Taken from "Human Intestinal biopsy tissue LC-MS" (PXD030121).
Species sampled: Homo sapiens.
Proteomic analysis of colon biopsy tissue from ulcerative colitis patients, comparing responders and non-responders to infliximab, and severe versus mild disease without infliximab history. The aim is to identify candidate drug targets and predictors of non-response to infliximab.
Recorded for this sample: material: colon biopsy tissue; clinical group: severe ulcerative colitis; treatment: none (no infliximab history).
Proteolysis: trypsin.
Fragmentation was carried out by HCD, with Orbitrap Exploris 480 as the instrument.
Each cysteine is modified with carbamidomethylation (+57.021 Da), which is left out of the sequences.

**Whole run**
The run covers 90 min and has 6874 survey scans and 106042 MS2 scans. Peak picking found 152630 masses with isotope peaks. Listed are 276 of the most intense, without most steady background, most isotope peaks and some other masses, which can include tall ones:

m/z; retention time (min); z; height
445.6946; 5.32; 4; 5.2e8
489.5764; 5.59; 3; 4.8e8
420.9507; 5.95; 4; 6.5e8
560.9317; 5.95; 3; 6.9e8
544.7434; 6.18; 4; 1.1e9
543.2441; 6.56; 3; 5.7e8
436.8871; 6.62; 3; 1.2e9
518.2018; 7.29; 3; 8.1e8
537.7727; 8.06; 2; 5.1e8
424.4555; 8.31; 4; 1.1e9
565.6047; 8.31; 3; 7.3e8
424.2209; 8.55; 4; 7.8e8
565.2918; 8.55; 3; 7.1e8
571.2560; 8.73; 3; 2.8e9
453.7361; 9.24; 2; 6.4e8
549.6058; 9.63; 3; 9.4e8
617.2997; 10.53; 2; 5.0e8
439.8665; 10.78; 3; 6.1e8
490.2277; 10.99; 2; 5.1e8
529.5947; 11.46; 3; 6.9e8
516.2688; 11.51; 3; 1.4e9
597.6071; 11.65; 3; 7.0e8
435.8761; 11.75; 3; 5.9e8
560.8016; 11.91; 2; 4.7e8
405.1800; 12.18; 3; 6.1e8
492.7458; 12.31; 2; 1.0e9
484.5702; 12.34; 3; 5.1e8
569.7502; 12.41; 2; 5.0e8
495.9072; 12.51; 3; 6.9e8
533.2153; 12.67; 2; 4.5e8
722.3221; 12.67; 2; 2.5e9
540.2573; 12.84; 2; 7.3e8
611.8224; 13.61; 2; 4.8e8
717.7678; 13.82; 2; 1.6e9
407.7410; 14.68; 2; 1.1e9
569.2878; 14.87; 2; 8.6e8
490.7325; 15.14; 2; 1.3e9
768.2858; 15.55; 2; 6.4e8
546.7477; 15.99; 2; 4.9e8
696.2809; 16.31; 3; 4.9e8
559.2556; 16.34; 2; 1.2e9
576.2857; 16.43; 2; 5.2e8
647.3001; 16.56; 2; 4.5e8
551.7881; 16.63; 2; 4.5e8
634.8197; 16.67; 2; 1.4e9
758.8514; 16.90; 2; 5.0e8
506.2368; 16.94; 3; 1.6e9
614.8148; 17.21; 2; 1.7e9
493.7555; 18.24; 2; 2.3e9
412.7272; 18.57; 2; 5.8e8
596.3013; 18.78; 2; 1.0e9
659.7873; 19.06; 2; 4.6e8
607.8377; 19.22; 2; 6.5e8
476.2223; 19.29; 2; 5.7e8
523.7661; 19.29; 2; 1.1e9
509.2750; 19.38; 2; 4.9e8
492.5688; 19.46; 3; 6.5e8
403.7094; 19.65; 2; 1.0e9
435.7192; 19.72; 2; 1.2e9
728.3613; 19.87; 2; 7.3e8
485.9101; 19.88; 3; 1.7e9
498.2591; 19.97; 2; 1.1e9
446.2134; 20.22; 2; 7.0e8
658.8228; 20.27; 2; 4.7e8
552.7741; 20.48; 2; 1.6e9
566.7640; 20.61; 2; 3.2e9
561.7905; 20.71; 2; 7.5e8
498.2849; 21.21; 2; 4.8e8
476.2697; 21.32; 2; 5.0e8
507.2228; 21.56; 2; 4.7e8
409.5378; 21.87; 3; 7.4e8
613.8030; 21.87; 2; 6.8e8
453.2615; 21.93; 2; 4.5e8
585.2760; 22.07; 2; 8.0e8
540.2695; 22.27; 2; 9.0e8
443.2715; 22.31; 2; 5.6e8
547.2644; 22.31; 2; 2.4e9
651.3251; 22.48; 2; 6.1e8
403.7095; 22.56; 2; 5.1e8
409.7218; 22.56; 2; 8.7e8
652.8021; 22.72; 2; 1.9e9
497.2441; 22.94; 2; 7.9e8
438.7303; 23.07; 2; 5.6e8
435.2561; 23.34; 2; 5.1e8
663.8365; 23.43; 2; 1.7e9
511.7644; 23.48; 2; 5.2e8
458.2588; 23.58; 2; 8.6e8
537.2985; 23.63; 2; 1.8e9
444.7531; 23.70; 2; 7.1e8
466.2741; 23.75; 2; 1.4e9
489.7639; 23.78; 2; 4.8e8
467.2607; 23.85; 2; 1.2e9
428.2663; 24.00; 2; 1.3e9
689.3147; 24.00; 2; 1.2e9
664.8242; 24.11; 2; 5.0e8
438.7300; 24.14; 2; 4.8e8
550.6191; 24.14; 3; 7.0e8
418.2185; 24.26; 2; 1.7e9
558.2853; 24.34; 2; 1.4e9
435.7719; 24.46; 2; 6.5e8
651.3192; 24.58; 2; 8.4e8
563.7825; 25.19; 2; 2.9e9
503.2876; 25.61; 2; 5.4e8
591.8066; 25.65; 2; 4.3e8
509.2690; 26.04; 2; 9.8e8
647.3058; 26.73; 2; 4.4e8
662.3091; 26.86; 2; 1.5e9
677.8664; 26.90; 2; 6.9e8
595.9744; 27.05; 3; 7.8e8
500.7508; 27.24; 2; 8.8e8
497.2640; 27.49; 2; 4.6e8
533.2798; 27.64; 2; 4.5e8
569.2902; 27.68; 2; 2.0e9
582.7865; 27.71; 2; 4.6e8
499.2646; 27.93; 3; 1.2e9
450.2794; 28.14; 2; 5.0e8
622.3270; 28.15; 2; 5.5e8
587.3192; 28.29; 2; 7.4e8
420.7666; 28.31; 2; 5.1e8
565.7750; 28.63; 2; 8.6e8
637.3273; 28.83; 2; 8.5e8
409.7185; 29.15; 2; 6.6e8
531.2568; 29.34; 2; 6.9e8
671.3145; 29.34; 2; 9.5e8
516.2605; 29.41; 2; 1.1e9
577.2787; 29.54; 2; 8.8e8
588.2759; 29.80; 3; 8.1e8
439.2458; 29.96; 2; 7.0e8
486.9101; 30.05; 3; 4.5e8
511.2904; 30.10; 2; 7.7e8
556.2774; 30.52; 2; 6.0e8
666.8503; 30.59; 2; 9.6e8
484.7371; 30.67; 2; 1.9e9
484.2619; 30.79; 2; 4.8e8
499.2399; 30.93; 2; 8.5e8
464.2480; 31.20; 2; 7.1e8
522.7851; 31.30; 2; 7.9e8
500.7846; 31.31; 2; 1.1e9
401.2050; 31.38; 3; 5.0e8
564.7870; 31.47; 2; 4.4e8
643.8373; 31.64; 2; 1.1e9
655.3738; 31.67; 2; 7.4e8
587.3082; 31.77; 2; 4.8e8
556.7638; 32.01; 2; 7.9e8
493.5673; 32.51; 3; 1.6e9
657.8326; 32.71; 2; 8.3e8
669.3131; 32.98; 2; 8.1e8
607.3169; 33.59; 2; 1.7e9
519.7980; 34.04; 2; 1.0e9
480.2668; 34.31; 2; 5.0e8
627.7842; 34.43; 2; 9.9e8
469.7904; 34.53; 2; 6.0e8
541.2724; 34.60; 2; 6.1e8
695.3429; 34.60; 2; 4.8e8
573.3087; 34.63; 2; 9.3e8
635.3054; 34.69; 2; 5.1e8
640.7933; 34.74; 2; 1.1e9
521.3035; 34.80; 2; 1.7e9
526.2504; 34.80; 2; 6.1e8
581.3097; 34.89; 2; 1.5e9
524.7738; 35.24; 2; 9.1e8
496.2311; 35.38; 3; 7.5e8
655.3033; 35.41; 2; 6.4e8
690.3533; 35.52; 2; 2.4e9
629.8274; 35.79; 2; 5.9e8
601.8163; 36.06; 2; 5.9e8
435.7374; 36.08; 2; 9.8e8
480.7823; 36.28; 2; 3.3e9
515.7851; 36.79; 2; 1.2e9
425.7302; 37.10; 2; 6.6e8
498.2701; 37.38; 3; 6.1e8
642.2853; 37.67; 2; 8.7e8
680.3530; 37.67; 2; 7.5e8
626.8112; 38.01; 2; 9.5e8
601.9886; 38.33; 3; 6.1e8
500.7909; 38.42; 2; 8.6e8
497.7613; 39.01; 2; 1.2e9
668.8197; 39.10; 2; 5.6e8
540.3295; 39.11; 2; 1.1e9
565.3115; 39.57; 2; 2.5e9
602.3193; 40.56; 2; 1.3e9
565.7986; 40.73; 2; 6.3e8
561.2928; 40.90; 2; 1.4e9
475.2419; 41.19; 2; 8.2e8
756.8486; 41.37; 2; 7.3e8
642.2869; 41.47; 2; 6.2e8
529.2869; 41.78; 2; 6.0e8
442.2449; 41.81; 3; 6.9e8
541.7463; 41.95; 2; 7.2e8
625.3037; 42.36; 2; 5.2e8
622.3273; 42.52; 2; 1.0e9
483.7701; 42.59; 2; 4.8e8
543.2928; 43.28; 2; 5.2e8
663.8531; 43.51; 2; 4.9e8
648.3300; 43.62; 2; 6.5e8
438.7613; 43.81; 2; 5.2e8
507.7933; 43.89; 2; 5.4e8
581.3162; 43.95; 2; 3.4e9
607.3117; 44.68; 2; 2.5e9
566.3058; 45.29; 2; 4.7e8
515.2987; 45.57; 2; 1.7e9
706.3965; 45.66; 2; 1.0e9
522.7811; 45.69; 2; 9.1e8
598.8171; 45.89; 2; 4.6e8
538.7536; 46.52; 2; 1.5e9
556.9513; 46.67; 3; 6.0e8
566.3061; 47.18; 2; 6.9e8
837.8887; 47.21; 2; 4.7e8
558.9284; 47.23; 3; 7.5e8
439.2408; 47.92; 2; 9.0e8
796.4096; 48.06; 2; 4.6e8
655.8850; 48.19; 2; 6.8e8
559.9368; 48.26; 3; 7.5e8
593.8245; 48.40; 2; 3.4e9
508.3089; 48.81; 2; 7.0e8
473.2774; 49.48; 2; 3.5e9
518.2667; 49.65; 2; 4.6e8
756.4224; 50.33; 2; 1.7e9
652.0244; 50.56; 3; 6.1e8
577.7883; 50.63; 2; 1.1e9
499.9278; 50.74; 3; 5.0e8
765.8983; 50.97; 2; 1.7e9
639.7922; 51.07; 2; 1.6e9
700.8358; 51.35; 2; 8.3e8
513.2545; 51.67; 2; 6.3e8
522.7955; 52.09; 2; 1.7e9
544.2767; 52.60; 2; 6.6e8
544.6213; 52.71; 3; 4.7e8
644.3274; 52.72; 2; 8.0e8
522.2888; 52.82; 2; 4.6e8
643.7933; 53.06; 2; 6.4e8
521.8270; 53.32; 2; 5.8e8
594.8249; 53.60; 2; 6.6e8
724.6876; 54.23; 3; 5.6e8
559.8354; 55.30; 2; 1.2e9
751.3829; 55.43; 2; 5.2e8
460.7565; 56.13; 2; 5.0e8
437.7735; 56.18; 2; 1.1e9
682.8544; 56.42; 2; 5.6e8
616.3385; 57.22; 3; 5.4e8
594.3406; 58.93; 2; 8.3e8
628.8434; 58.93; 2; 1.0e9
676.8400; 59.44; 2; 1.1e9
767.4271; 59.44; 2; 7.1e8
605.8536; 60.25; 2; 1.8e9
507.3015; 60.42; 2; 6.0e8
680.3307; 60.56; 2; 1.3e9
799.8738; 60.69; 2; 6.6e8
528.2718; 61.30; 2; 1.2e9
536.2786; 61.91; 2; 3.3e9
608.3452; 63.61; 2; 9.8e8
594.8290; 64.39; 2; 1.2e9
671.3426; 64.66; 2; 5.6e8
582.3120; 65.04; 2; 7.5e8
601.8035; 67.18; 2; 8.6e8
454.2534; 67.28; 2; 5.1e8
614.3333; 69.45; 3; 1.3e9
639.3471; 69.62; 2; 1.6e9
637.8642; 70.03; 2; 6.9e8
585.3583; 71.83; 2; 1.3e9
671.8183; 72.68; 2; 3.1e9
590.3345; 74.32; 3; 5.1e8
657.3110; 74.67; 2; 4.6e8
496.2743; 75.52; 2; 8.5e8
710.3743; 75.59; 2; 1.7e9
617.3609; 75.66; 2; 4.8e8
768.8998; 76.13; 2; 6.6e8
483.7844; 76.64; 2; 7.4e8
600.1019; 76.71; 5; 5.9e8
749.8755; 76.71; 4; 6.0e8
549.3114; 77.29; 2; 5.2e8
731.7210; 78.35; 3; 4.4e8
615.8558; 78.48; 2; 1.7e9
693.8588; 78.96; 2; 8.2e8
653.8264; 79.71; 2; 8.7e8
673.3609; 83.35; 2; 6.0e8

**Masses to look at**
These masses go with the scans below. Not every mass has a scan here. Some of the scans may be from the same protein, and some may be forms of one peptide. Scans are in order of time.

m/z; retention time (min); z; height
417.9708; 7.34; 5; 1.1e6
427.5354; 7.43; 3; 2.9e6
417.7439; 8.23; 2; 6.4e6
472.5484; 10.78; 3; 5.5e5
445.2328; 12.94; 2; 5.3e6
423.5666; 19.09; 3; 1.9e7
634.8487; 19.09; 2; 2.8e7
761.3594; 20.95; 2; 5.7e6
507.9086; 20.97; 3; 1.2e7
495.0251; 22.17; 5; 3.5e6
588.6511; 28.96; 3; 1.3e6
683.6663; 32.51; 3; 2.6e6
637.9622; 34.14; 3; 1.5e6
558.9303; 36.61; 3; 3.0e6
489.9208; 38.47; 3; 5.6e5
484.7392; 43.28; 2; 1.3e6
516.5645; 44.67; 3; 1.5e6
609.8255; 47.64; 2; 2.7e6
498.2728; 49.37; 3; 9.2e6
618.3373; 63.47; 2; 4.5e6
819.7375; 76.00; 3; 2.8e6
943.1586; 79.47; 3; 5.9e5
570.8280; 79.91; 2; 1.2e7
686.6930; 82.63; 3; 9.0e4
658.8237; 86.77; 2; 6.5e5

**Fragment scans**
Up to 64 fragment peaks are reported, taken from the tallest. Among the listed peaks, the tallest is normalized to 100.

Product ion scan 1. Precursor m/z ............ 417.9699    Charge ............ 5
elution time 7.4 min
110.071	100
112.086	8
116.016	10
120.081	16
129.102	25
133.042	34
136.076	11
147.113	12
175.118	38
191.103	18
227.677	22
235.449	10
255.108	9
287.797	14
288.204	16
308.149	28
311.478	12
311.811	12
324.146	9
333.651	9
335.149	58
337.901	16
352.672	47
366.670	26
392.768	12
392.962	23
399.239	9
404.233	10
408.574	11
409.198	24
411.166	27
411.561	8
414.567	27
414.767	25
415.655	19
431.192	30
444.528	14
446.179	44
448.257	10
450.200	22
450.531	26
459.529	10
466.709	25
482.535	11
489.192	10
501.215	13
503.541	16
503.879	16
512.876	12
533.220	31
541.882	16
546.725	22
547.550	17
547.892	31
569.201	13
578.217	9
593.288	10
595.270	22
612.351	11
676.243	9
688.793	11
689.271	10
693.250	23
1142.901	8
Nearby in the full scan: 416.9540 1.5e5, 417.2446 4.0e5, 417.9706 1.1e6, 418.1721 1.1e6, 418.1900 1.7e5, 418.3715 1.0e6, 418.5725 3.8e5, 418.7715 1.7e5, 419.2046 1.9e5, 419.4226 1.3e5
Potential peptides: {"DRHWHEACFHCSQCR": "99%"}
Protein: Four and a half LIM domains protein 2 (FHL2, Q14192)
Identified fragments:
m/z 110.071: immonium H
m/z 335.149: y(2)+
m/z 446.179: y(3)-NH3+
m/z 175.118: y(1)+
m/z 133.042: immonium C(cam)
m/z 533.220: y(4)-NH3+
m/z 431.192: b(6)++
m/z 414.567: p-NH3^5
m/z 366.670: b(5)++
m/z 414.767: p-NH3^5 isotope
m/z 466.709: b(7)++
m/z 409.198: b(3)+
m/z 693.250: y(5)-NH3+
m/z 546.725: b(8)++
m/z 595.270: b(4)+
m/z 415.655: y(6)-NH3++
m/z 541.882: b(12)+++
m/z 120.081: immonium F
m/z 287.797: b(6)+++
m/z 569.201: y(8)-NH3++
m/z 512.876: b(11)+++
m/z 311.811: b(7)+++ isotope
m/z 311.478: b(7)+++
m/z 688.793: b(10)++
m/z 459.529: b(10)+++
m/z 489.192: y(7)-NH3++
m/z 255.108: b(2)-NH3+
m/z 324.146: int HW
m/z 112.086: immonium R-NH3

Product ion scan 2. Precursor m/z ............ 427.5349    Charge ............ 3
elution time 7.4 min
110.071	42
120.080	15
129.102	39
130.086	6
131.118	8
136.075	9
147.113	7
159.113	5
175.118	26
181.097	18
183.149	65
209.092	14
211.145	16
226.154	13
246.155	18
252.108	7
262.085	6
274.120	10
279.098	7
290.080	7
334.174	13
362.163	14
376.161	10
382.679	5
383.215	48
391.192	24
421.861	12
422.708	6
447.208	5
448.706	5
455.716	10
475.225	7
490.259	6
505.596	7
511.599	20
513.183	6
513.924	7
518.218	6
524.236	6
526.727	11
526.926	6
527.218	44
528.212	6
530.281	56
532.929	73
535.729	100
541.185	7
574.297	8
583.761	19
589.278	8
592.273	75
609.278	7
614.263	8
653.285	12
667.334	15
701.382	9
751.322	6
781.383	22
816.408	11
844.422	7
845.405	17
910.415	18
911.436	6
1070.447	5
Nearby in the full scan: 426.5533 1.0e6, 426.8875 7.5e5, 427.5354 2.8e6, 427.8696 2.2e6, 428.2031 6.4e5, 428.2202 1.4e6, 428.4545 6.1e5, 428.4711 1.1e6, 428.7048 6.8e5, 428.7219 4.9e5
Potential peptides: {"PLCENHFHAR": "99%"}
Protein: Transforming growth factor beta-1-induced transcript 1 protein (TGFB1I1, O43294)
Identified fragments:
m/z 535.729: y(8)++
m/z 592.273: y(9)++
m/z 183.149: a(2)+
m/z 530.281: y(4)+
m/z 383.215: y(3)+
m/z 527.218: y(8)-NH3++
m/z 110.071: immonium H
m/z 175.118: y(1)+
m/z 391.192: y(6)++
m/z 781.383: y(6)+
m/z 583.761: y(9)-NH3++
m/z 910.415: y(7)+
m/z 246.155: y(2)+
m/z 211.145: b(2)+
m/z 120.080: immonium F
m/z 667.334: y(5)+
m/z 334.174: y(5)++
m/z 421.861: p-NH3+++
m/z 526.727: y(8)-H2O++
m/z 455.716: y(7)++
m/z 274.120: int LC
m/z 376.161: b(6)++
m/z 614.263: b(5)+
m/z 252.108: int NH
m/z 290.080: int CE
m/z 518.218: b(8)++
m/z 751.322: b(6)+
m/z 262.085: int CE-CO
m/z 1070.447: y(8)+
m/z 447.208: y(7)-NH3++
m/z 382.679: y(6)-NH3++

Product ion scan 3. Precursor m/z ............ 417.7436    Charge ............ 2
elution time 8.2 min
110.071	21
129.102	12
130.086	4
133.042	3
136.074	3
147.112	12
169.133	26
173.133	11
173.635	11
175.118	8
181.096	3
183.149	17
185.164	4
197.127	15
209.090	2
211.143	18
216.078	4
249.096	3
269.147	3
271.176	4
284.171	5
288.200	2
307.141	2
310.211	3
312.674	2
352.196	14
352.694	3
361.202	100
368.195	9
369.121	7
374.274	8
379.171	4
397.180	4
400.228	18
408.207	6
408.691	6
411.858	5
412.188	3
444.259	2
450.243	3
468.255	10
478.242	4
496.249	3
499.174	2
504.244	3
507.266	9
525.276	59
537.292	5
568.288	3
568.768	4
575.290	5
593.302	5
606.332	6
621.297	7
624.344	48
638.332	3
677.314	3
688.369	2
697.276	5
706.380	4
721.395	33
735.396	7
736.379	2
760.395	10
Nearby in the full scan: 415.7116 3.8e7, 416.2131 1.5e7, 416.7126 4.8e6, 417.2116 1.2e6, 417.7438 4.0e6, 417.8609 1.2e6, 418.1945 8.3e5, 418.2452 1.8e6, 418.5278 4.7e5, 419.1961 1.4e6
Potential peptides: {"LPVGPSHK": "99%"}
Protein: NADH dehydrogenase [ubiquinone] 1 alpha subcomplex subunit 7 (NDUFA7, O95182)
Identified fragments:
m/z 361.202: y(7)++
m/z 525.276: y(5)+
m/z 624.344: y(6)+
m/z 721.395: y(7)+
m/z 169.133: int PV-CO
m/z 110.071: immonium H
m/z 211.143: b(2)+
m/z 183.149: a(2)+
m/z 197.127: int PV
m/z 352.196: y(7)-H2O++
m/z 129.102: y(1)-H2O+
m/z 147.112: y(1)+
m/z 468.255: y(4)+
m/z 507.266: y(5)-H2O+
m/z 606.332: y(6)-H2O+
m/z 575.290: int PVGPSH
m/z 284.171: y(2)+
m/z 130.086: y(1)-NH3+
m/z 379.171: int GPSH
m/z 310.211: b(3)+
m/z 450.243: y(4)-H2O+
m/z 688.369: b(7)+
m/z 312.674: y(6)++

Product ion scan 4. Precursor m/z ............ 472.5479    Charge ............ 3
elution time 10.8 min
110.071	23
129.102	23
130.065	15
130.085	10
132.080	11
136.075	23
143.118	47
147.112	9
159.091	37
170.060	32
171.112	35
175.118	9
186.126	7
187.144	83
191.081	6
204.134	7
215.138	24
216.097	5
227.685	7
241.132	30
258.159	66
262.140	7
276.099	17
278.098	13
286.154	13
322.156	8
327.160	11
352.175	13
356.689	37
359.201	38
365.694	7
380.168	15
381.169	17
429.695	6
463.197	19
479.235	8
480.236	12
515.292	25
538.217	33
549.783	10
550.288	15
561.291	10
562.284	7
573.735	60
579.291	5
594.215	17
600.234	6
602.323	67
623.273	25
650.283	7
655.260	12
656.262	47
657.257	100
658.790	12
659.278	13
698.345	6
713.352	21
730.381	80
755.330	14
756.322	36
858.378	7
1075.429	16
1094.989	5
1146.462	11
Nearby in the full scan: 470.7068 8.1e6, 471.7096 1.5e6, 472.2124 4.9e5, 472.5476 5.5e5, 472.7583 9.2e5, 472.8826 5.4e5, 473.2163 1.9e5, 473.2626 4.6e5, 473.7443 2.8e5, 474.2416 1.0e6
Potential peptides: {"VAVAGCCHGELDK": "99%"}
Protein: Lariat debranching enzyme (DBR1, Q9UK59)
Identified fragments:
m/z 573.735: y(10)++
m/z 143.118: a(2)+
m/z 171.112: b(2)+
m/z 538.217: y(9)++
m/z 623.273: y(11)++
m/z 129.102: y(1)-H2O+
m/z 110.071: immonium H
m/z 1075.429: y(9)+
m/z 658.790: y(12)++
m/z 1146.462: y(10)+
m/z 130.085: y(1)-NH3+
m/z 561.291: y(5)+
m/z 147.112: y(1)+
m/z 650.283: y(12)-NH3++
m/z 858.378: y(7)+
m/z 262.140: y(2)+
m/z 698.345: y(6)+
m/z 429.695: y(7)++

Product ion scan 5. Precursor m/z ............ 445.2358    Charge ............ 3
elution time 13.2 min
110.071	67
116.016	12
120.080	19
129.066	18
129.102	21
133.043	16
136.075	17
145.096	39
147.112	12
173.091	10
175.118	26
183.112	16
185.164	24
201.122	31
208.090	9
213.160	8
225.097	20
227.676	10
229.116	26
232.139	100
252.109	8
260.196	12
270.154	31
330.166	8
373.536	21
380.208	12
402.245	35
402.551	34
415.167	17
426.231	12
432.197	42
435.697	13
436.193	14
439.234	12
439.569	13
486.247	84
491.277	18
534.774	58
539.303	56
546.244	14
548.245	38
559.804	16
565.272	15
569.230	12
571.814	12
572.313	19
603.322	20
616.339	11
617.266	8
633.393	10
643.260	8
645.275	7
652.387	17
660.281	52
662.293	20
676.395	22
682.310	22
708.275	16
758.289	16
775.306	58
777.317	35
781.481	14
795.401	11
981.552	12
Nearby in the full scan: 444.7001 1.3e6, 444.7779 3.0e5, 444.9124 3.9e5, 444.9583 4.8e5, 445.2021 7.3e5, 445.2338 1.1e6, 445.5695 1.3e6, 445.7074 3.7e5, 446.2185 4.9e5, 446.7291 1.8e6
Potential peptides: {"GASHSELIHNLR": "99%"}
Protein: Protein-L-isoaspartate(D-aspartate) O-methyltransferase (PCMT1, P22061)
Identified fragments:
m/z 110.071: immonium H
m/z 539.303: y(4)+
m/z 402.245: y(3)+
m/z 402.551: y(10)+++
m/z 270.154: y(4)++
m/z 175.118: y(1)+
m/z 682.310: b(7)+
m/z 373.536: y(9)+++
m/z 603.322: y(10)++
m/z 491.277: y(8)++
m/z 129.066: b(2)+
m/z 652.387: y(5)+
m/z 559.804: y(9)++
m/z 439.569: p-H2O+++ isotope
m/z 569.230: b(6)+
m/z 439.234: p-H2O+++
m/z 426.231: y(11)+++
m/z 981.552: y(8)+
m/z 795.401: b(8)+
m/z 330.166: int SEL

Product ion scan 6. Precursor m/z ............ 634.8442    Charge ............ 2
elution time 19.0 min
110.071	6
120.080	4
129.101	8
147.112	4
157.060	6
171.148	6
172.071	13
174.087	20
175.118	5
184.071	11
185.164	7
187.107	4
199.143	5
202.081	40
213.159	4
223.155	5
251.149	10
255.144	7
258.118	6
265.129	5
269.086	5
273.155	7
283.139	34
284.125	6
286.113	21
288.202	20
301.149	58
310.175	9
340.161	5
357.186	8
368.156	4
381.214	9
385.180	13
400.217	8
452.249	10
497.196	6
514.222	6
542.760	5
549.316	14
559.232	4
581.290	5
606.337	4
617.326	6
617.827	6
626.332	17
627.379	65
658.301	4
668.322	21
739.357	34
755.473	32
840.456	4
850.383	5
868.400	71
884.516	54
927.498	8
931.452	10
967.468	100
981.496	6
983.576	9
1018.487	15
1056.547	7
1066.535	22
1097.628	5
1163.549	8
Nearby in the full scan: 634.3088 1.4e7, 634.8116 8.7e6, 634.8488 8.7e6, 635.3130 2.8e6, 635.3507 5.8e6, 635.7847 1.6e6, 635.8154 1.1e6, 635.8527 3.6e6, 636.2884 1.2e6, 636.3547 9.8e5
Potential peptides: {"GNNVEKPLELR": "90%"}
Protein: Desmoglein-2 (DSG2, Q14126)
Identified fragments:
m/z 627.379: y(5)+
m/z 884.516: y(7)+
m/z 755.473: y(6)+
m/z 286.113: b(3)+
m/z 288.202: y(2)+
m/z 626.332: p-NH3++
m/z 549.316: y(9)++
m/z 172.071: b(2)+
m/z 385.180: b(4)+
m/z 983.576: y(8)+
m/z 357.186: a(4)+
m/z 400.217: y(3)-NH3+
m/z 981.496: b(9)+
m/z 497.196: b(5)-NH3+
m/z 514.222: b(5)+
m/z 258.118: a(3)+
m/z 175.118: y(1)+
m/z 1097.628: y(9)+
m/z 269.086: b(3)-NH3+
m/z 606.337: y(10)++
m/z 368.156: b(4)-NH3+

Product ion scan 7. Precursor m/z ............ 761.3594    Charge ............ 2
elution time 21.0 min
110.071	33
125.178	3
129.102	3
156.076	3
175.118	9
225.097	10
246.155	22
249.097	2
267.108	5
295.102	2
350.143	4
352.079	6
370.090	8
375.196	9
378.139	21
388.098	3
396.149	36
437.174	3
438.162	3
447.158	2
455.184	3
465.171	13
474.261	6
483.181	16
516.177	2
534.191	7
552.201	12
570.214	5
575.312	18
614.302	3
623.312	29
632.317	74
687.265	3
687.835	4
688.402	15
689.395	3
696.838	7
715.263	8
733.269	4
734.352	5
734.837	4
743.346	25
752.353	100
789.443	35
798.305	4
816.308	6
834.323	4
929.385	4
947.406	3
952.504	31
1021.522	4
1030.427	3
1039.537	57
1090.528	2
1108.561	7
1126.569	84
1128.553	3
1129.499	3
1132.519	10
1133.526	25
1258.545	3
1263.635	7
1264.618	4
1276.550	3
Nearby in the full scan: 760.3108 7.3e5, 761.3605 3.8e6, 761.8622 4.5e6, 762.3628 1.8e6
Potential peptides: {"EEHSSYTLTVEAR": "99%"}
Protein: Desmoglein-2 (DSG2, Q14126)
Identified fragments:
m/z 752.353: p-H2O++
m/z 1126.569: y(10)+
m/z 632.317: y(11)++
m/z 1039.537: y(9)+
m/z 396.149: b(3)+
m/z 789.443: y(7)+
m/z 110.071: immonium H
m/z 952.504: y(8)+
m/z 623.312: y(11)-H2O++
m/z 246.155: y(2)+
m/z 378.139: b(3)-H2O+
m/z 575.312: y(5)+
m/z 483.181: b(4)+
m/z 688.402: y(6)+
m/z 465.171: b(4)-H2O+
m/z 552.201: b(5)-H2O+
m/z 225.097: int HS
m/z 375.196: y(3)+
m/z 175.118: y(1)+
m/z 715.263: b(6)-H2O+
m/z 1108.561: y(10)-H2O+
m/z 1263.635: y(11)+
m/z 696.838: y(12)++
m/z 474.261: y(4)+
m/z 816.308: b(7)-H2O+
m/z 267.108: int EH
m/z 570.214: b(5)+
m/z 733.269: b(6)+
m/z 687.835: y(12)-H2O++
m/z 834.323: b(7)+
m/z 1021.522: y(9)-H2O+
m/z 947.406: b(8)+
m/z 1258.545: b(11)-H2O+
m/z 455.184: a(4)+
m/z 249.097: int EH-H2O

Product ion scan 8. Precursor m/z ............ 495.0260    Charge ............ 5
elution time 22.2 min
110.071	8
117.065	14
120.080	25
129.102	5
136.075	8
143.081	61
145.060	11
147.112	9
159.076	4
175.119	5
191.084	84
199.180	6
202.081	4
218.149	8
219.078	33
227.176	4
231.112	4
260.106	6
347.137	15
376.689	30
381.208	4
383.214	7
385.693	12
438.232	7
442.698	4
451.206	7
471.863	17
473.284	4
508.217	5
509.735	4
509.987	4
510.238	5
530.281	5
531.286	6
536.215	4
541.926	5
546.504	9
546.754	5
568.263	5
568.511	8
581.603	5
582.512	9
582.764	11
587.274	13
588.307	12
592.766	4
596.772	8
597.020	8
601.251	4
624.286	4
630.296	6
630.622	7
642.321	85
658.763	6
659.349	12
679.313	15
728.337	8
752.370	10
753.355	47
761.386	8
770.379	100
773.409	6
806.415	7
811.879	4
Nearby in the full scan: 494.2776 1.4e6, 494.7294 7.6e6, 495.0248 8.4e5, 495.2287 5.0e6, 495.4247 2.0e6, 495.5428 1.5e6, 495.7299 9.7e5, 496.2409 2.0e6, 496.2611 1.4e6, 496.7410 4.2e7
Compared with scan 2, the neutral mass is about 1190.51 Da heavier. Recurring here: that scan's y(1)+, y(3)+ and y(4)+.
Potential peptides: {"SGGSFFEHEGRPLCENHFHAR": "90%"}
Protein: Transforming growth factor beta-1-induced transcript 1 protein (TGFB1I1, O43294)
Identified fragments:
m/z 120.080: immonium F
m/z 679.313: y(16)+++
m/z 117.065: a(2)+
m/z 587.274: y(14)+++
m/z 145.060: b(2)+
m/z 728.337: y(17)+++
m/z 110.071: immonium H
m/z 383.214: y(3)+
m/z 630.296: y(15)+++
m/z 530.281: y(4)+
m/z 175.119: y(1)+
m/z 202.081: b(3)+
m/z 811.879: y(13)++

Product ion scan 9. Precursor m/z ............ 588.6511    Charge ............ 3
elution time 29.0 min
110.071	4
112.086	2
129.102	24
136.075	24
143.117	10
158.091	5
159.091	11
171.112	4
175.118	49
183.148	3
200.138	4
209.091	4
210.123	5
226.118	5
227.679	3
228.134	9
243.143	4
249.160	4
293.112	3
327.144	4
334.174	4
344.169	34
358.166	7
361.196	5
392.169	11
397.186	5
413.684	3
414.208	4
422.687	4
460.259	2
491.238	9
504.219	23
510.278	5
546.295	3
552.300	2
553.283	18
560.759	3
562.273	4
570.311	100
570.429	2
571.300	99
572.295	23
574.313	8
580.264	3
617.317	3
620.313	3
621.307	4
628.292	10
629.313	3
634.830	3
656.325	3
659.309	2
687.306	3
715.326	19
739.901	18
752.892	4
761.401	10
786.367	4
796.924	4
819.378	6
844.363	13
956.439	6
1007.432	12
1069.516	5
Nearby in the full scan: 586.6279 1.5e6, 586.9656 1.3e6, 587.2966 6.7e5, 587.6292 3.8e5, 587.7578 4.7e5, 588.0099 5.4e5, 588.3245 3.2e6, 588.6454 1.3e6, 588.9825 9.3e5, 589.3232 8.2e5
Potential peptides: {"KNPIAK[Carbamyl]IHSDLAEER": "75%"}
Protein: Desmoglein-2 (DSG2, Q14126), if the peptide is right
Identified fragments:
m/z 175.118: y(1)+
m/z 715.326: y(6)-NH3+
m/z 761.401: y(13)++
m/z 574.313: b(10)++
m/z 358.166: y(6)-NH3++
m/z 956.439: y(8)+
m/z 819.378: y(7)+
m/z 158.091: y(1)-NH3+
m/z 1069.516: y(9)+
m/z 226.118: b(2)-NH3+
m/z 243.143: b(2)+
m/z 110.071: immonium H
m/z 752.892: y(13)-NH3++
m/z 617.317: y(5)+
m/z 656.325: y(11)++
m/z 112.086: immonium R-NH3

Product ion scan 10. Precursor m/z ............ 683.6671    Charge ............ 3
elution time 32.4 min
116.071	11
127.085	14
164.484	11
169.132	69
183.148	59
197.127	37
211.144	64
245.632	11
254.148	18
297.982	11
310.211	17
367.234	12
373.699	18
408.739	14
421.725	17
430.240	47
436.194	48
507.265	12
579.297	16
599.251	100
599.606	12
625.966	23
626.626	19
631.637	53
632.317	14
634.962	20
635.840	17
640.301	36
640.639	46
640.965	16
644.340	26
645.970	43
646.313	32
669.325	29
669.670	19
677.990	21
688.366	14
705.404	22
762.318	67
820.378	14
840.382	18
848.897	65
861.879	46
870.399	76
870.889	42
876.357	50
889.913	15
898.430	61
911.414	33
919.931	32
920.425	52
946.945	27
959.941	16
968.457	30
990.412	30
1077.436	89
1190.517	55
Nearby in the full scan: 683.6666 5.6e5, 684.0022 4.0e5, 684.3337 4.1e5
Against scan 3, this peptide measures about 1214.51 Da heavier. Shared peaks include that scan's b(2)+, b(3)+ and b(7)+. Moved by the same mass, divided by the ion's charge: that scan's y(6)++ to 919.931 (y(15)++ here), y(7)++ to 968.457 (y(16)++ here).
Potential peptides: {"LPVGPSHK[Carbamyl]LSNNYYCTR": "85%"}
Protein: NADH dehydrogenase [ubiquinone] 1 alpha subcomplex subunit 7 (NDUFA7, O95182)
Identified fragments:
m/z 599.251: y(4)+
m/z 1077.436: y(8)+
m/z 870.399: y(14)++
m/z 169.132: int PV-CO
m/z 762.318: y(5)+
m/z 211.144: b(2)+
m/z 183.148: a(2)+
m/z 1190.517: y(9)+
m/z 920.425: y(15)++ isotope
m/z 876.357: y(6)+
m/z 436.194: y(3)+
m/z 430.240: b(8)++
m/z 861.879: y(14)-NH3++
m/z 645.970: y(16)+++
m/z 197.127: int PV
m/z 911.414: y(15)-NH3++
m/z 919.931: y(15)++
m/z 990.412: y(7)+
m/z 968.457: y(16)++
m/z 644.340: b(12)++
m/z 677.990: p-NH3+++
m/z 254.148: int PVG
m/z 421.725: b(8)-NH3++
m/z 310.211: b(3)+
m/z 959.941: y(16)-NH3++
m/z 688.366: b(7)+
m/z 367.234: b(4)+

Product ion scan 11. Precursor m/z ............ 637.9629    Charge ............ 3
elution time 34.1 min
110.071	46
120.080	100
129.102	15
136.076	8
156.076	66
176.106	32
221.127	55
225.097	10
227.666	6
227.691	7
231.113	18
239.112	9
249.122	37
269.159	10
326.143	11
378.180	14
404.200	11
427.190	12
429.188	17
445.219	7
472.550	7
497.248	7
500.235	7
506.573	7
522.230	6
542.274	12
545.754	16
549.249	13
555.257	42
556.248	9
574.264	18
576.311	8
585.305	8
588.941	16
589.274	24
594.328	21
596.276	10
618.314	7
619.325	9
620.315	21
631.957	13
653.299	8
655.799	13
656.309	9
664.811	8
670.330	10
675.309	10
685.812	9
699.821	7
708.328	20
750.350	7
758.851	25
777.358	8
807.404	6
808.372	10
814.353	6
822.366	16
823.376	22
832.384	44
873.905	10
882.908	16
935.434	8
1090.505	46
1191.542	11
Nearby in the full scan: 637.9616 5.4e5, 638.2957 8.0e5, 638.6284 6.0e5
Potential peptides: {"FTFTSHTPGEHQICLH": "99%"}
Protein: Transmembrane emp24 domain-containing protein 9 (TMED9, Q9BVK6)
Identified fragments:
m/z 120.080: immonium F
m/z 156.076: y(1)+
m/z 221.127: a(2)+
m/z 110.071: immonium H
m/z 1090.505: y(9)+
m/z 832.384: y(14)++
m/z 555.257: y(14)+++
m/z 249.122: b(2)+
m/z 758.851: y(13)++
m/z 589.274: y(15)+++ isotope
m/z 823.376: y(14)-H2O++
m/z 708.328: y(12)++
m/z 231.113: b(2)-H2O+
m/z 429.188: y(3)+
m/z 822.366: b(7)+
m/z 545.754: y(9)++
m/z 588.941: y(15)+++
m/z 882.908: y(15)++
m/z 378.180: b(3)-H2O+
m/z 631.957: p-H2O+++
m/z 655.799: y(11)-H2O++
m/z 542.274: y(4)+
m/z 427.190: int TSHT
m/z 1191.542: y(10)+
m/z 326.143: int TSH
m/z 404.200: y(6)++
m/z 670.330: y(5)+
m/z 225.097: int SH
m/z 269.159: y(2)+
m/z 873.905: y(15)-H2O++
m/z 596.276: y(10)++
m/z 685.812: b(12)++
m/z 239.112: int HT
m/z 653.299: y(5)-NH3+
m/z 664.811: y(11)++
m/z 497.248: b(4)+
m/z 750.350: y(13)-NH3++
m/z 699.821: y(12)-NH3++
m/z 807.404: y(6)+

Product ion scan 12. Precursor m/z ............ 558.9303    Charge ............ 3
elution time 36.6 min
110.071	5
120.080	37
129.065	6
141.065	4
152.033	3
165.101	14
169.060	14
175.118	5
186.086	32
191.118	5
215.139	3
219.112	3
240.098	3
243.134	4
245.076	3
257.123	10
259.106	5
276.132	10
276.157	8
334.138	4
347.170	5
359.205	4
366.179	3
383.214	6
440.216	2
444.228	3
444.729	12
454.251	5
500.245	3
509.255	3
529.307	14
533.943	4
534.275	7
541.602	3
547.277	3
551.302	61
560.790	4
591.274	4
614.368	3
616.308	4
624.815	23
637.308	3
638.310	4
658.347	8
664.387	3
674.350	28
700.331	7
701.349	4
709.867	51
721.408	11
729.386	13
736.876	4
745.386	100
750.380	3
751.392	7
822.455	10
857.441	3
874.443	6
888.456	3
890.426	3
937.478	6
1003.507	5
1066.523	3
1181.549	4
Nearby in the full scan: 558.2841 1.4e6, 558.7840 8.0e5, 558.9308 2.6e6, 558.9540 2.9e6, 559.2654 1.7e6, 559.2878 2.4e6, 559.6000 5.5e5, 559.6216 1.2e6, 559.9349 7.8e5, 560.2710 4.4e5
Potential peptides: {"FQAFDEDTGLPAHAR": "99%"}
Protein: Desmoglein-2 (DSG2, Q14126)
Identified fragments:
m/z 551.302: y(5)+
m/z 120.080: immonium F
m/z 721.408: y(7)+
m/z 276.132: b(2)+
m/z 822.455: y(8)+
m/z 276.157: y(5)++
m/z 534.275: y(5)-NH3+
m/z 700.331: y(13)++
m/z 937.478: y(9)+
m/z 383.214: y(3)+
m/z 175.118: y(1)+
m/z 454.251: y(4)+
m/z 259.106: b(2)-NH3+
m/z 110.071: immonium H
m/z 347.170: b(3)+
m/z 1181.549: y(11)+
m/z 334.138: int AFD
m/z 591.274: y(11)++
m/z 1066.523: y(10)+
m/z 664.387: y(6)+

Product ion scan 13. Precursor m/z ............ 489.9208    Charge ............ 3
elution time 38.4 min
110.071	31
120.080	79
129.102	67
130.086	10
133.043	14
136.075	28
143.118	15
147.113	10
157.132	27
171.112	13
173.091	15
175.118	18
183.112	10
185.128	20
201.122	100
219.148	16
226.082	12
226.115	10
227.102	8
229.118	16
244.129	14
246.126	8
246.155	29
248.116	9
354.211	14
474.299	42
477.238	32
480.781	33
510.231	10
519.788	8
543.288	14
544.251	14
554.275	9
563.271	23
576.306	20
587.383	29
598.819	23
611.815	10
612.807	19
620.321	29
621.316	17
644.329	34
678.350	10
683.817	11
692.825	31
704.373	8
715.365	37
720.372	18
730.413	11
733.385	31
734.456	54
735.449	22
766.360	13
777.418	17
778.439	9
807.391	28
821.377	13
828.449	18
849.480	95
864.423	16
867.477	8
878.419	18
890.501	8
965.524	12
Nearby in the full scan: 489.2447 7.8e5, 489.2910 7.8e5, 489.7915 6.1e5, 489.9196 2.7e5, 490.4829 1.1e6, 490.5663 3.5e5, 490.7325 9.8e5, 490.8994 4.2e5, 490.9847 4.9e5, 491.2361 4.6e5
Potential peptides: {"DLSDGIHVVK[Carbamyl]DAR": "40%"}
Protein: Cytoskeleton-associated protein 4 (CKAP4, Q07065), if the peptide is right
Identified fragments:
m/z 201.122: a(2)+
m/z 110.071: immonium H
m/z 620.321: y(11)++
m/z 246.155: y(2)+
m/z 175.118: y(1)+
m/z 229.118: b(2)+
m/z 730.413: y(6)+
m/z 867.477: y(7)+

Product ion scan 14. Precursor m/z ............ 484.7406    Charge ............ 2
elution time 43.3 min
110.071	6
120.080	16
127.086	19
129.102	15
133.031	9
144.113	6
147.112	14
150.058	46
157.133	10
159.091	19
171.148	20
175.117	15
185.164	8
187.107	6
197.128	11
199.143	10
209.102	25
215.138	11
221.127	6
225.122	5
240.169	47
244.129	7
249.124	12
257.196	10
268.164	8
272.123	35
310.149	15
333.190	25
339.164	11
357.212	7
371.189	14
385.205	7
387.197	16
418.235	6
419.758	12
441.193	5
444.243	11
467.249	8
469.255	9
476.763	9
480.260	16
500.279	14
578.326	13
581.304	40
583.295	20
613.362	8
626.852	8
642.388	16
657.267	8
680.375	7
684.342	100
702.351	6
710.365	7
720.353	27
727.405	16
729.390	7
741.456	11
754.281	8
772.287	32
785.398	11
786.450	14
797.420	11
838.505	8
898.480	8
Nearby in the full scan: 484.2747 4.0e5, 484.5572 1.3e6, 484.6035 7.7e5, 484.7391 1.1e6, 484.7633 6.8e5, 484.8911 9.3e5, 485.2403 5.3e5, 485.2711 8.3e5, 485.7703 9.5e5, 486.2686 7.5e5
Potential peptides: {"TDKVFEVM": "55%"}
Protein: Protein-L-isoaspartate(D-aspartate) O-methyltransferase (PCMT1, P22061), if the peptide is right
Identified fragments:
m/z 150.058: y(1)+
m/z 720.353: b(6)+
m/z 120.080: immonium F
m/z 249.124: y(2)+
m/z 444.243: b(4)+
m/z 702.351: b(6)-H2O+

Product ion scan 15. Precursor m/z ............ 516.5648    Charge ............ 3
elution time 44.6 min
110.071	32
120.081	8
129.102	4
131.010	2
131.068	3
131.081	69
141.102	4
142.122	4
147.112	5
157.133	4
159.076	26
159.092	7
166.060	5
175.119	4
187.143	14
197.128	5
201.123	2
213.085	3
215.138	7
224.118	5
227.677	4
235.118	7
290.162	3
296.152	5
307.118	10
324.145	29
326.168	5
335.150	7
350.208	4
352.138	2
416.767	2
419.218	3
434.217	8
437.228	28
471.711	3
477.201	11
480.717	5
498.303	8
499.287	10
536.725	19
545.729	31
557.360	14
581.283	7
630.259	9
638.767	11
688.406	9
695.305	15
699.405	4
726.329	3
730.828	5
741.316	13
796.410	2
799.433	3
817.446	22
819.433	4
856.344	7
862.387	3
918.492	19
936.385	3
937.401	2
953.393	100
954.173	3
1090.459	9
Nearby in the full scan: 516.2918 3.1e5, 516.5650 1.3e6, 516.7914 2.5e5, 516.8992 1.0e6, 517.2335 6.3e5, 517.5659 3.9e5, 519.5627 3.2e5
Potential peptides: {"SALWHPDCFVCR": "99%"}
Protein: Transforming growth factor beta-1-induced transcript 1 protein (TGFB1I1, O43294)
Identified fragments:
m/z 953.393: y(7)+
m/z 131.081: a(2)+
m/z 110.071: immonium H
m/z 545.729: y(8)++
m/z 324.145: int WH
m/z 437.228: int LWH
m/z 159.076: b(2)+
m/z 536.725: y(8)-H2O++
m/z 695.305: y(10)++
m/z 741.316: y(5)+
m/z 477.201: y(7)++
m/z 638.767: y(9)++
m/z 1090.459: y(8)+
m/z 630.259: y(9)-NH3++
m/z 120.081: immonium F
m/z 434.217: y(3)+
m/z 235.118: int HP
m/z 581.283: y(4)+
m/z 159.092: immonium W
m/z 856.344: y(6)+
m/z 335.150: y(2)+
m/z 296.152: int WH-CO
m/z 730.828: y(11)++
m/z 175.119: y(1)+
m/z 213.085: int PD

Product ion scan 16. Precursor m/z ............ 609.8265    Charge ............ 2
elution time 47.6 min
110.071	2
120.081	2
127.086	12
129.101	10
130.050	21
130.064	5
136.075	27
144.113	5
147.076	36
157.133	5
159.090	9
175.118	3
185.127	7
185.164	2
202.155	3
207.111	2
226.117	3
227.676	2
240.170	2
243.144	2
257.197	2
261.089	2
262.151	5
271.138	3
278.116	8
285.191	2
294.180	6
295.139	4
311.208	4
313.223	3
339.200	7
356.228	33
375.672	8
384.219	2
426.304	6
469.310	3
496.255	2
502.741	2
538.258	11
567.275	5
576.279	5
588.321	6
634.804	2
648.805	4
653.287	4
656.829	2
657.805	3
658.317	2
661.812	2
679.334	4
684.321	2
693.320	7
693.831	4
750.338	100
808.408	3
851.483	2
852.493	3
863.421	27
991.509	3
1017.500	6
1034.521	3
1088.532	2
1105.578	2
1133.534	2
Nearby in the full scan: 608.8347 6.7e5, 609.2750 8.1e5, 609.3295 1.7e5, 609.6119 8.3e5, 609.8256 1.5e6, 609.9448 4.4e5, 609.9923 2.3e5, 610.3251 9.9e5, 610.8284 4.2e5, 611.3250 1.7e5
Potential peptides: {"LAK[Carbamyl]LPDFESR": "90%"}
Protein: Desmoglein-2 (DSG2, Q14126)
Identified fragments:
m/z 750.338: y(6)+
m/z 356.228: b(3)+
m/z 863.421: y(7)+
m/z 538.258: y(4)+
m/z 375.672: y(6)++
m/z 339.200: b(3)-NH3+
m/z 185.127: b(2)+
m/z 1017.500: y(8)-NH3+
m/z 157.133: a(2)+
m/z 262.151: y(2)+
m/z 653.287: y(5)+
m/z 175.118: y(1)+
m/z 1034.521: y(8)+
m/z 469.310: b(4)+
m/z 285.191: int K[Carbamyl]L
m/z 243.144: int AK[Carbamyl]
m/z 120.081: immonium F
m/z 1088.532: y(9)-NH3+
m/z 257.197: int K[Carbamyl]L-CO

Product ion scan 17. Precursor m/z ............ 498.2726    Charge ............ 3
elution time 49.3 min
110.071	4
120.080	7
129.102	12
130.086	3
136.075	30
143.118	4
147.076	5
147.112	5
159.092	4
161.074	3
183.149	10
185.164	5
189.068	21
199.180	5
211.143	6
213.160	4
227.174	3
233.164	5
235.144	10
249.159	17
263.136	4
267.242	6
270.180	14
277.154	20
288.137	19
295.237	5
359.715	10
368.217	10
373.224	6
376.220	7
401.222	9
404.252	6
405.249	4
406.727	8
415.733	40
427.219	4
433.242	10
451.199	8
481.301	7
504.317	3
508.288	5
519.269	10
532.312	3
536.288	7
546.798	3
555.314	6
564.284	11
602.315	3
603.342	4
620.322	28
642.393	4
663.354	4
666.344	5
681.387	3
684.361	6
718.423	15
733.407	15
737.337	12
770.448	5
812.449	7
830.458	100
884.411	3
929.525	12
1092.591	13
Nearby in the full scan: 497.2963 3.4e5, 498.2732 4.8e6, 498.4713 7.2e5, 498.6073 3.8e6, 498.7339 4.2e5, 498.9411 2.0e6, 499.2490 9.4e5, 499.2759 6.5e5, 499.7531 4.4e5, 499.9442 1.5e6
Potential peptides: {"MGVIYVPLTDKEK": "99%"}
Protein: Protein-L-isoaspartate(D-aspartate) O-methyltransferase (PCMT1, P22061)
Identified fragments:
m/z 830.458: y(7)+
m/z 415.733: y(7)++
m/z 136.075: immonium Y
m/z 620.322: y(5)+
m/z 189.068: b(2)+
m/z 277.154: int IY
m/z 288.137: b(3)+
m/z 249.159: int IY-CO
m/z 733.407: y(6)+
m/z 270.180: int GVI
m/z 1092.591: y(9)+
m/z 129.102: y(1)-H2O+
m/z 929.525: y(8)+
m/z 564.284: b(5)+
m/z 183.149: int PL-CO
m/z 433.242: int GVIY
m/z 519.269: y(4)+
m/z 235.144: int YV-CO
m/z 401.222: b(4)+
m/z 406.727: y(7)-H2O++
m/z 536.288: a(5)+
m/z 376.220: int VIY
m/z 812.449: y(7)-H2O+
m/z 211.143: int PL
m/z 555.314: int PLTDK
m/z 404.252: y(3)+
m/z 373.224: a(4)+
m/z 185.164: int VI-CO
m/z 147.112: y(1)+
m/z 213.160: int VI
m/z 263.136: int YV
m/z 427.219: int PLTD
m/z 603.342: y(10)++
m/z 663.354: b(6)+
m/z 681.387: y(12)++
m/z 161.074: a(2)+
m/z 130.086: y(1)-NH3+
m/z 602.315: y(5)-H2O+
m/z 546.798: y(9)++

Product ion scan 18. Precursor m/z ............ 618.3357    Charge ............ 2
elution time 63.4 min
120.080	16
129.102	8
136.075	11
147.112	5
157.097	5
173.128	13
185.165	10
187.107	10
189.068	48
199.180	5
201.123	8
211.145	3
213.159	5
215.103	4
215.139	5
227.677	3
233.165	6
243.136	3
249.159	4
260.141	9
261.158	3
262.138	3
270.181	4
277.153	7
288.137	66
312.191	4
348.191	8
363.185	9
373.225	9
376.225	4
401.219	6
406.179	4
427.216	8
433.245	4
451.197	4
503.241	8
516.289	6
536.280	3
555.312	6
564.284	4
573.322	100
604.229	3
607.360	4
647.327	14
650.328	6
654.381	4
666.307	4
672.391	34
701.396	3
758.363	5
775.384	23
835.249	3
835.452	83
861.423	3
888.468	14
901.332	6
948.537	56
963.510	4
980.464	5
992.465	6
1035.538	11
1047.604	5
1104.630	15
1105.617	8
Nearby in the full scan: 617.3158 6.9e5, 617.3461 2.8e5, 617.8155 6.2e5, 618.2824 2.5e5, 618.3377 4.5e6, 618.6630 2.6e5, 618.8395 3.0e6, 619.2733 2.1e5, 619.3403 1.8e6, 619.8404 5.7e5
Relative to scan 17, the neutral mass is about 257.14 Da lighter. The peaks in common include scan 17's b(2)+, b(3)+, b(4)+, b(5)+ and y(1)+. Moved by the same mass: that scan's y(4)+ to 262.138 (y(2)+ here), y(5)+ to 363.185 (y(3)+ here), y(7)+ to 573.322 (y(5)+ here), y(8)+ to 672.391 (y(6)+ here), y(9)+ to 835.452 (y(7)+ here).
Potential peptides: {"MGVIYVPLTDK": "99%"}
Protein: Protein-L-isoaspartate(D-aspartate) O-methyltransferase (PCMT1, P22061)
Identified fragments:
m/z 573.322: y(5)+
m/z 835.452: y(7)+
m/z 288.137: b(3)+
m/z 948.537: y(8)+
m/z 189.068: b(2)+
m/z 672.391: y(6)+
m/z 1104.630: y(10)+
m/z 136.075: immonium Y
m/z 185.165: int VI-CO
m/z 373.225: a(4)+
m/z 260.141: a(3)+
m/z 363.185: y(3)+
m/z 129.102: y(1)-H2O+
m/z 427.216: int PLTD
m/z 277.153: int IY
m/z 555.312: y(5)-H2O+
m/z 401.219: b(4)+
m/z 147.112: y(1)+
m/z 157.097: int GV
m/z 215.139: int LT
m/z 1047.604: y(9)+
m/z 213.159: int VI
m/z 249.159: int IY-CO
m/z 312.191: int PLT
m/z 564.284: b(5)+
m/z 654.381: y(6)-H2O+
m/z 270.181: int GVI
m/z 433.245: int GVIY
m/z 262.138: y(2)+
m/z 211.145: int PL

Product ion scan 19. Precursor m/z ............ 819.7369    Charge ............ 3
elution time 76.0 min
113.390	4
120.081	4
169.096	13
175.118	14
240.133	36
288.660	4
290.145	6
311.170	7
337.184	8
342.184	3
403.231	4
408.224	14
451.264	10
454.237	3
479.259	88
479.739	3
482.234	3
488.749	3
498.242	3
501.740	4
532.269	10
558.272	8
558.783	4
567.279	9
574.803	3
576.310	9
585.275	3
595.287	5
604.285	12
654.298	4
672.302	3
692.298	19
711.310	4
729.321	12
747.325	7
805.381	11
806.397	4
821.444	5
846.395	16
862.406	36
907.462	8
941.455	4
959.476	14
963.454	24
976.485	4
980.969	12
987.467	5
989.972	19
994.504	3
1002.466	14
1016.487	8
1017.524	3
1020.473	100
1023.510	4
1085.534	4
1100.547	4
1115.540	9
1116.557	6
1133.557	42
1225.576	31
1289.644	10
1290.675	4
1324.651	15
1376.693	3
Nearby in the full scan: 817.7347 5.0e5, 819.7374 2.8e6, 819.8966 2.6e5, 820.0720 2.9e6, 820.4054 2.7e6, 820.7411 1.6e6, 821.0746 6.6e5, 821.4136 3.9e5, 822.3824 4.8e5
Potential peptides: {"PAAPAAPPFSSSSGVLGTGLCELDR": "99%"}
Protein: Transforming growth factor beta-1-induced transcript 1 protein (TGFB1I1, O43294)
Identified fragments:
m/z 1020.473: y(9)+
m/z 479.259: b(6)+
m/z 1133.557: y(10)+
m/z 862.406: y(7)+
m/z 240.133: b(3)+
m/z 1225.576: b(14)+
m/z 963.454: y(8)+
m/z 989.972: y(19)++
m/z 692.298: y(5)+
m/z 1324.651: b(15)+
m/z 175.118: y(1)+
m/z 408.224: b(5)+
m/z 1002.466: y(9)-H2O+
m/z 169.096: b(2)+
m/z 980.969: y(19)-H2O++
m/z 805.381: y(6)+
m/z 451.264: a(6)+
m/z 532.269: y(4)+
m/z 1289.644: y(12)+
m/z 567.279: y(10)++
m/z 1115.540: y(10)-H2O+
m/z 576.310: b(7)+
m/z 337.184: b(4)+
m/z 558.272: y(10)-H2O++
m/z 907.462: b(10)+
m/z 1016.487: y(20)-H2O++
m/z 311.170: int AAPA
m/z 290.145: y(2)+
m/z 501.740: y(9)-H2O++
m/z 120.081: immonium F
m/z 1100.547: y(22)-H2O++
m/z 941.455: y(18)++
m/z 976.485: b(11)-H2O+
m/z 403.231: y(3)+
m/z 1376.693: y(13)+
m/z 482.234: y(8)++
m/z 994.504: b(11)+

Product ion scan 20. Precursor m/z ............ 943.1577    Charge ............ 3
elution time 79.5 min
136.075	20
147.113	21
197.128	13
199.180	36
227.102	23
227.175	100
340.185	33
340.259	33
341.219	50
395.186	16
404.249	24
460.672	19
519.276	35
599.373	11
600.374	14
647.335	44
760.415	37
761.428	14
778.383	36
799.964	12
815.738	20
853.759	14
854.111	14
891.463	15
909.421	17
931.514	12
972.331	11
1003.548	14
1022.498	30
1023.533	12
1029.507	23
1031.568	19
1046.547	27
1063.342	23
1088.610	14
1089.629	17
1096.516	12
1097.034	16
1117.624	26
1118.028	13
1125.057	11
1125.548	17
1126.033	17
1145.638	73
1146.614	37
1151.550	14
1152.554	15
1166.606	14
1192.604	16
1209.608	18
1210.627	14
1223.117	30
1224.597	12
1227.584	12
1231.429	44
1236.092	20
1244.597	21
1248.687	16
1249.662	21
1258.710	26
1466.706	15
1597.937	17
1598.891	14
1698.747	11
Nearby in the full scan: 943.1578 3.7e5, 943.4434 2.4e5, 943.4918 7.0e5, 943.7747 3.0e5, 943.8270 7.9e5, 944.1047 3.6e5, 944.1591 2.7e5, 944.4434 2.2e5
Potential peptides: {"LILPVGPAGGNQMLEQYDK[Carbamyl]LQDGSIK": "90%"}
Protein: Protein-L-isoaspartate(D-aspartate) O-methyltransferase (PCMT1, P22061)
Identified fragments:
m/z 227.175: b(2)+
m/z 647.335: y(6)+
m/z 760.415: y(7)+
m/z 199.180: a(2)+
m/z 519.276: y(5)+
m/z 340.259: b(3)+
m/z 1046.547: y(9)+
m/z 1117.624: b(12)+
m/z 404.249: y(4)+
m/z 147.113: y(1)+
m/z 1244.597: y(23)++
m/z 1236.092: y(23)-NH3++
m/z 136.075: immonium Y
m/z 1209.608: y(10)+
m/z 1466.706: y(12)+
m/z 1118.028: y(20)++
m/z 931.514: y(8)+

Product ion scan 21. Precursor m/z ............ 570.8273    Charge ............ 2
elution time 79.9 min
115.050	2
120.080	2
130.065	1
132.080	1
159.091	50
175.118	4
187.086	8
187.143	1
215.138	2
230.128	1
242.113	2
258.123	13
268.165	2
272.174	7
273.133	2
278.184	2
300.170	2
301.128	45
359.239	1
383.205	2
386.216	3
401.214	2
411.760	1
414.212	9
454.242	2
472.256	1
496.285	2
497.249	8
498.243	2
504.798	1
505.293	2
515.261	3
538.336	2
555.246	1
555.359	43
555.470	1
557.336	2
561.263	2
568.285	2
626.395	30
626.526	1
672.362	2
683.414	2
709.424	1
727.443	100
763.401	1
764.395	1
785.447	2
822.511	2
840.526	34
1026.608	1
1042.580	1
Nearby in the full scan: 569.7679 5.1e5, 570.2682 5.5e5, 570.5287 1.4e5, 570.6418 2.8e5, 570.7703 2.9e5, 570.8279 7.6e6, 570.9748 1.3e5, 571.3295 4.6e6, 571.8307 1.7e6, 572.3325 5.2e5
Potential peptides: {"[Carbamyl]-AWITAPVALR": "90%"}
Protein: Desmoglein-2 (DSG2, Q14126)
Identified fragments:
m/z 727.443: y(7)+
m/z 159.091: immonium W
m/z 301.128: b(2)+
m/z 555.359: y(5)+
m/z 840.526: y(8)+
m/z 626.395: y(6)+
m/z 414.212: b(3)+
m/z 497.249: b(4)-H2O+
m/z 272.174: int WI-CO
m/z 175.118: y(1)+
m/z 386.216: a(3)+
m/z 515.261: b(4)+
m/z 215.138: int IT
m/z 383.205: int WIT-H2O
m/z 568.285: b(5)-H2O+
m/z 268.165: int APV
m/z 300.170: int WI
m/z 505.293: y(9)-NH3++
m/z 538.336: y(5)-NH3+
m/z 401.214: int WIT
m/z 822.511: y(8)-H2O+
m/z 115.050: b(1)+
m/z 273.133: a(2)+
m/z 278.184: y(5)++
m/z 411.760: y(8)-H2O++
m/z 1026.608: y(9)+
m/z 472.256: int WITA
m/z 359.239: y(3)+
m/z 504.798: y(9)-H2O++
m/z 187.143: int IT-CO

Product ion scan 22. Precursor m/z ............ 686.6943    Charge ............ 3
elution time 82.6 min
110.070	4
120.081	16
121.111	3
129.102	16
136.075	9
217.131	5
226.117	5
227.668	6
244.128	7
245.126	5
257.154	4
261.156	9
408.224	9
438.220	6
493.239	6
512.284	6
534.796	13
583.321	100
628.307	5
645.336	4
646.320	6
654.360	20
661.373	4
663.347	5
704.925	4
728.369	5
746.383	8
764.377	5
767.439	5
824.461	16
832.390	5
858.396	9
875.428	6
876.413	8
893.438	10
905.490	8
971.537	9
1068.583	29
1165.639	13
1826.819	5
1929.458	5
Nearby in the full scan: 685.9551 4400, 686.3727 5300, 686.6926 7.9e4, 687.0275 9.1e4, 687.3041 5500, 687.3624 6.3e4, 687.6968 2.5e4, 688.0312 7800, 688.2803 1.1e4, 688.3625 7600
Potential peptides: {"YTGK[Carbamyl]GITEPPFGIFVFNK": "65%", "[Carbamyl]-YTGKGITEPPFGIFVFNK": "20%"}
Localization is not certain.
Protein: Desmoglein-2 (DSG2, Q14126)
Identified fragments for the leading candidate:
m/z 583.321: y(10)++
m/z 1068.583: y(9)+
m/z 654.360: y(5)+
m/z 129.102: y(1)-H2O+
m/z 824.461: y(7)+
m/z 120.081: immonium F
m/z 1165.639: y(10)+
m/z 534.796: y(9)++
m/z 893.438: b(8)+
m/z 971.537: y(8)+
m/z 408.224: y(3)+
m/z 261.156: y(2)+
m/z 136.075: immonium Y
m/z 876.413: b(8)-NH3+
m/z 746.383: b(7)-H2O+
m/z 244.128: y(2)-NH3+
m/z 512.284: int PPFGI
m/z 493.239: b(4)+
m/z 875.428: b(8)-H2O+
m/z 438.220: b(8)-H2O++
m/z 646.320: b(12)++
m/z 663.347: b(6)+
m/z 217.131: int PF-CO
m/z 767.439: y(6)+
m/z 245.126: int PF
m/z 661.373: int PFGIFV
m/z 645.336: b(6)-H2O+

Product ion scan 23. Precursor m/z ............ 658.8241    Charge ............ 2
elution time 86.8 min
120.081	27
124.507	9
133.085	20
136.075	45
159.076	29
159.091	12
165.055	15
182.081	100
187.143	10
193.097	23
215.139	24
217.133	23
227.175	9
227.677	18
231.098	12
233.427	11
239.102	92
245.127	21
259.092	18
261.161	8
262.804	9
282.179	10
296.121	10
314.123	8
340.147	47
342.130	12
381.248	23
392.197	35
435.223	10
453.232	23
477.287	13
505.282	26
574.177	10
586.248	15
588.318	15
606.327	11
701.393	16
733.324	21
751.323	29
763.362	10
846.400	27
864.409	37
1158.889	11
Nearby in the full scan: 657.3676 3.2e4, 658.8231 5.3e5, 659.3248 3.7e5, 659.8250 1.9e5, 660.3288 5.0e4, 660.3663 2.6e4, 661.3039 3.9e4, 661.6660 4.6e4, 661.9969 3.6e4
Potential peptides: {"EETPFFLLTGY": "99%"}
Protein: Desmoglein-2 (DSG2, Q14126)
Identified fragments:
m/z 182.081: y(1)+
m/z 239.102: y(2)+
m/z 340.147: y(3)+
m/z 136.075: immonium Y
m/z 864.409: b(7)+
m/z 392.197: int PFF
m/z 751.323: b(6)+
m/z 159.076: int TG
m/z 846.400: b(7)-H2O+
m/z 120.081: immonium F
m/z 505.282: int PFFL
m/z 215.139: int LT
m/z 453.232: y(4)+
m/z 217.133: int PF-CO
m/z 245.127: int PF
m/z 259.092: b(2)+
m/z 586.248: b(5)-H2O+
m/z 342.130: b(3)-H2O+
m/z 231.098: a(2)+
m/z 435.223: y(4)-H2O+
m/z 187.143: int LT-CO
m/z 227.175: int LL
m/z 261.161: int FL

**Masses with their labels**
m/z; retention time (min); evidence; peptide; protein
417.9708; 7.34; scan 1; DRHWHEACFHCSQCR; FHL2
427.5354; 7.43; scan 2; PLCENHFHAR; TGFB1I1
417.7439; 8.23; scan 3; LPVGPSHK; NDUFA7
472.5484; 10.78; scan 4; VAVAGCCHGELDK; DBR1
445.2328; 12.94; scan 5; GASHSELIHNLR; PCMT1
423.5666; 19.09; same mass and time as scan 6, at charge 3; GNNVEKPLELR; DSG2
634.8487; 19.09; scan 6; GNNVEKPLELR; DSG2
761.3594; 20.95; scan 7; EEHSSYTLTVEAR; DSG2
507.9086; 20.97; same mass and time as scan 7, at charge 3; EEHSSYTLTVEAR; DSG2
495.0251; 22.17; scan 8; SGGSFFEHEGRPLCENHFHAR; TGFB1I1
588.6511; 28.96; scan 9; KNPIAK[Carbamyl]IHSDLAEER (uncertain); DSG2, if the peptide is right
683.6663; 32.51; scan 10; LPVGPSHK[Carbamyl]LSNNYYCTR; NDUFA7
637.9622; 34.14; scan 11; FTFTSHTPGEHQICLH; TMED9
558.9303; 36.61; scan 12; FQAFDEDTGLPAHAR; DSG2
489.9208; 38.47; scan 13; DLSDGIHVVK[Carbamyl]DAR (only a guess); CKAP4, if the peptide is right
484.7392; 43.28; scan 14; TDKVFEVM (uncertain); PCMT1, if the peptide is right
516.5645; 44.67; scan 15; SALWHPDCFVCR; TGFB1I1
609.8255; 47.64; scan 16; LAK[Carbamyl]LPDFESR; DSG2
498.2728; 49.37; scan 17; MGVIYVPLTDKEK; PCMT1
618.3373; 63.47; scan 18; MGVIYVPLTDK; PCMT1
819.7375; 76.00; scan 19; PAAPAAPPFSSSSGVLGTGLCELDR; TGFB1I1
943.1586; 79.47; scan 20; LILPVGPAGGNQMLEQYDK[Carbamyl]LQDGSIK; PCMT1
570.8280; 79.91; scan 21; [Carbamyl]-AWITAPVALR; DSG2
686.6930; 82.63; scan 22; YTGK[Carbamyl]GITEPPFGIFVFNK (site uncertain); DSG2
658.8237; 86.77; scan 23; EETPFFLLTGY; DSG2

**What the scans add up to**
- Scans 2, 8, 15 and 19: 4 peptides of Transforming growth factor beta-1-induced transcript 1 protein (TGFB1I1, O43294). These scans cover residues 71-95, 362-373 and 380-400 of its 461 residues.
- Scans 3 and 10: 2 peptides of NADH dehydrogenase [ubiquinone] 1 alpha subcomplex subunit 7 (NDUFA7, O95182). These scans cover residues 41-57 of its 113 residues.
- Scans 5, 17, 18 and 20: 4 peptides of Protein-L-isoaspartate(D-aspartate) O-methyltransferase (PCMT1, P22061). These scans cover residues 7-18, 179-204 and 209-221 of its 227 residues. Scan 14 may belong here too.
- Scans 6, 7, 12, 16, 21, 22 and 23: 7 peptides of Desmoglein-2 (DSG2, Q14126). These scans cover residues 50-59, 89-106, 120-130, 136-146, 230-242, 413-427 and 449-458 of its 1118 residues. Scan 9 may belong here too.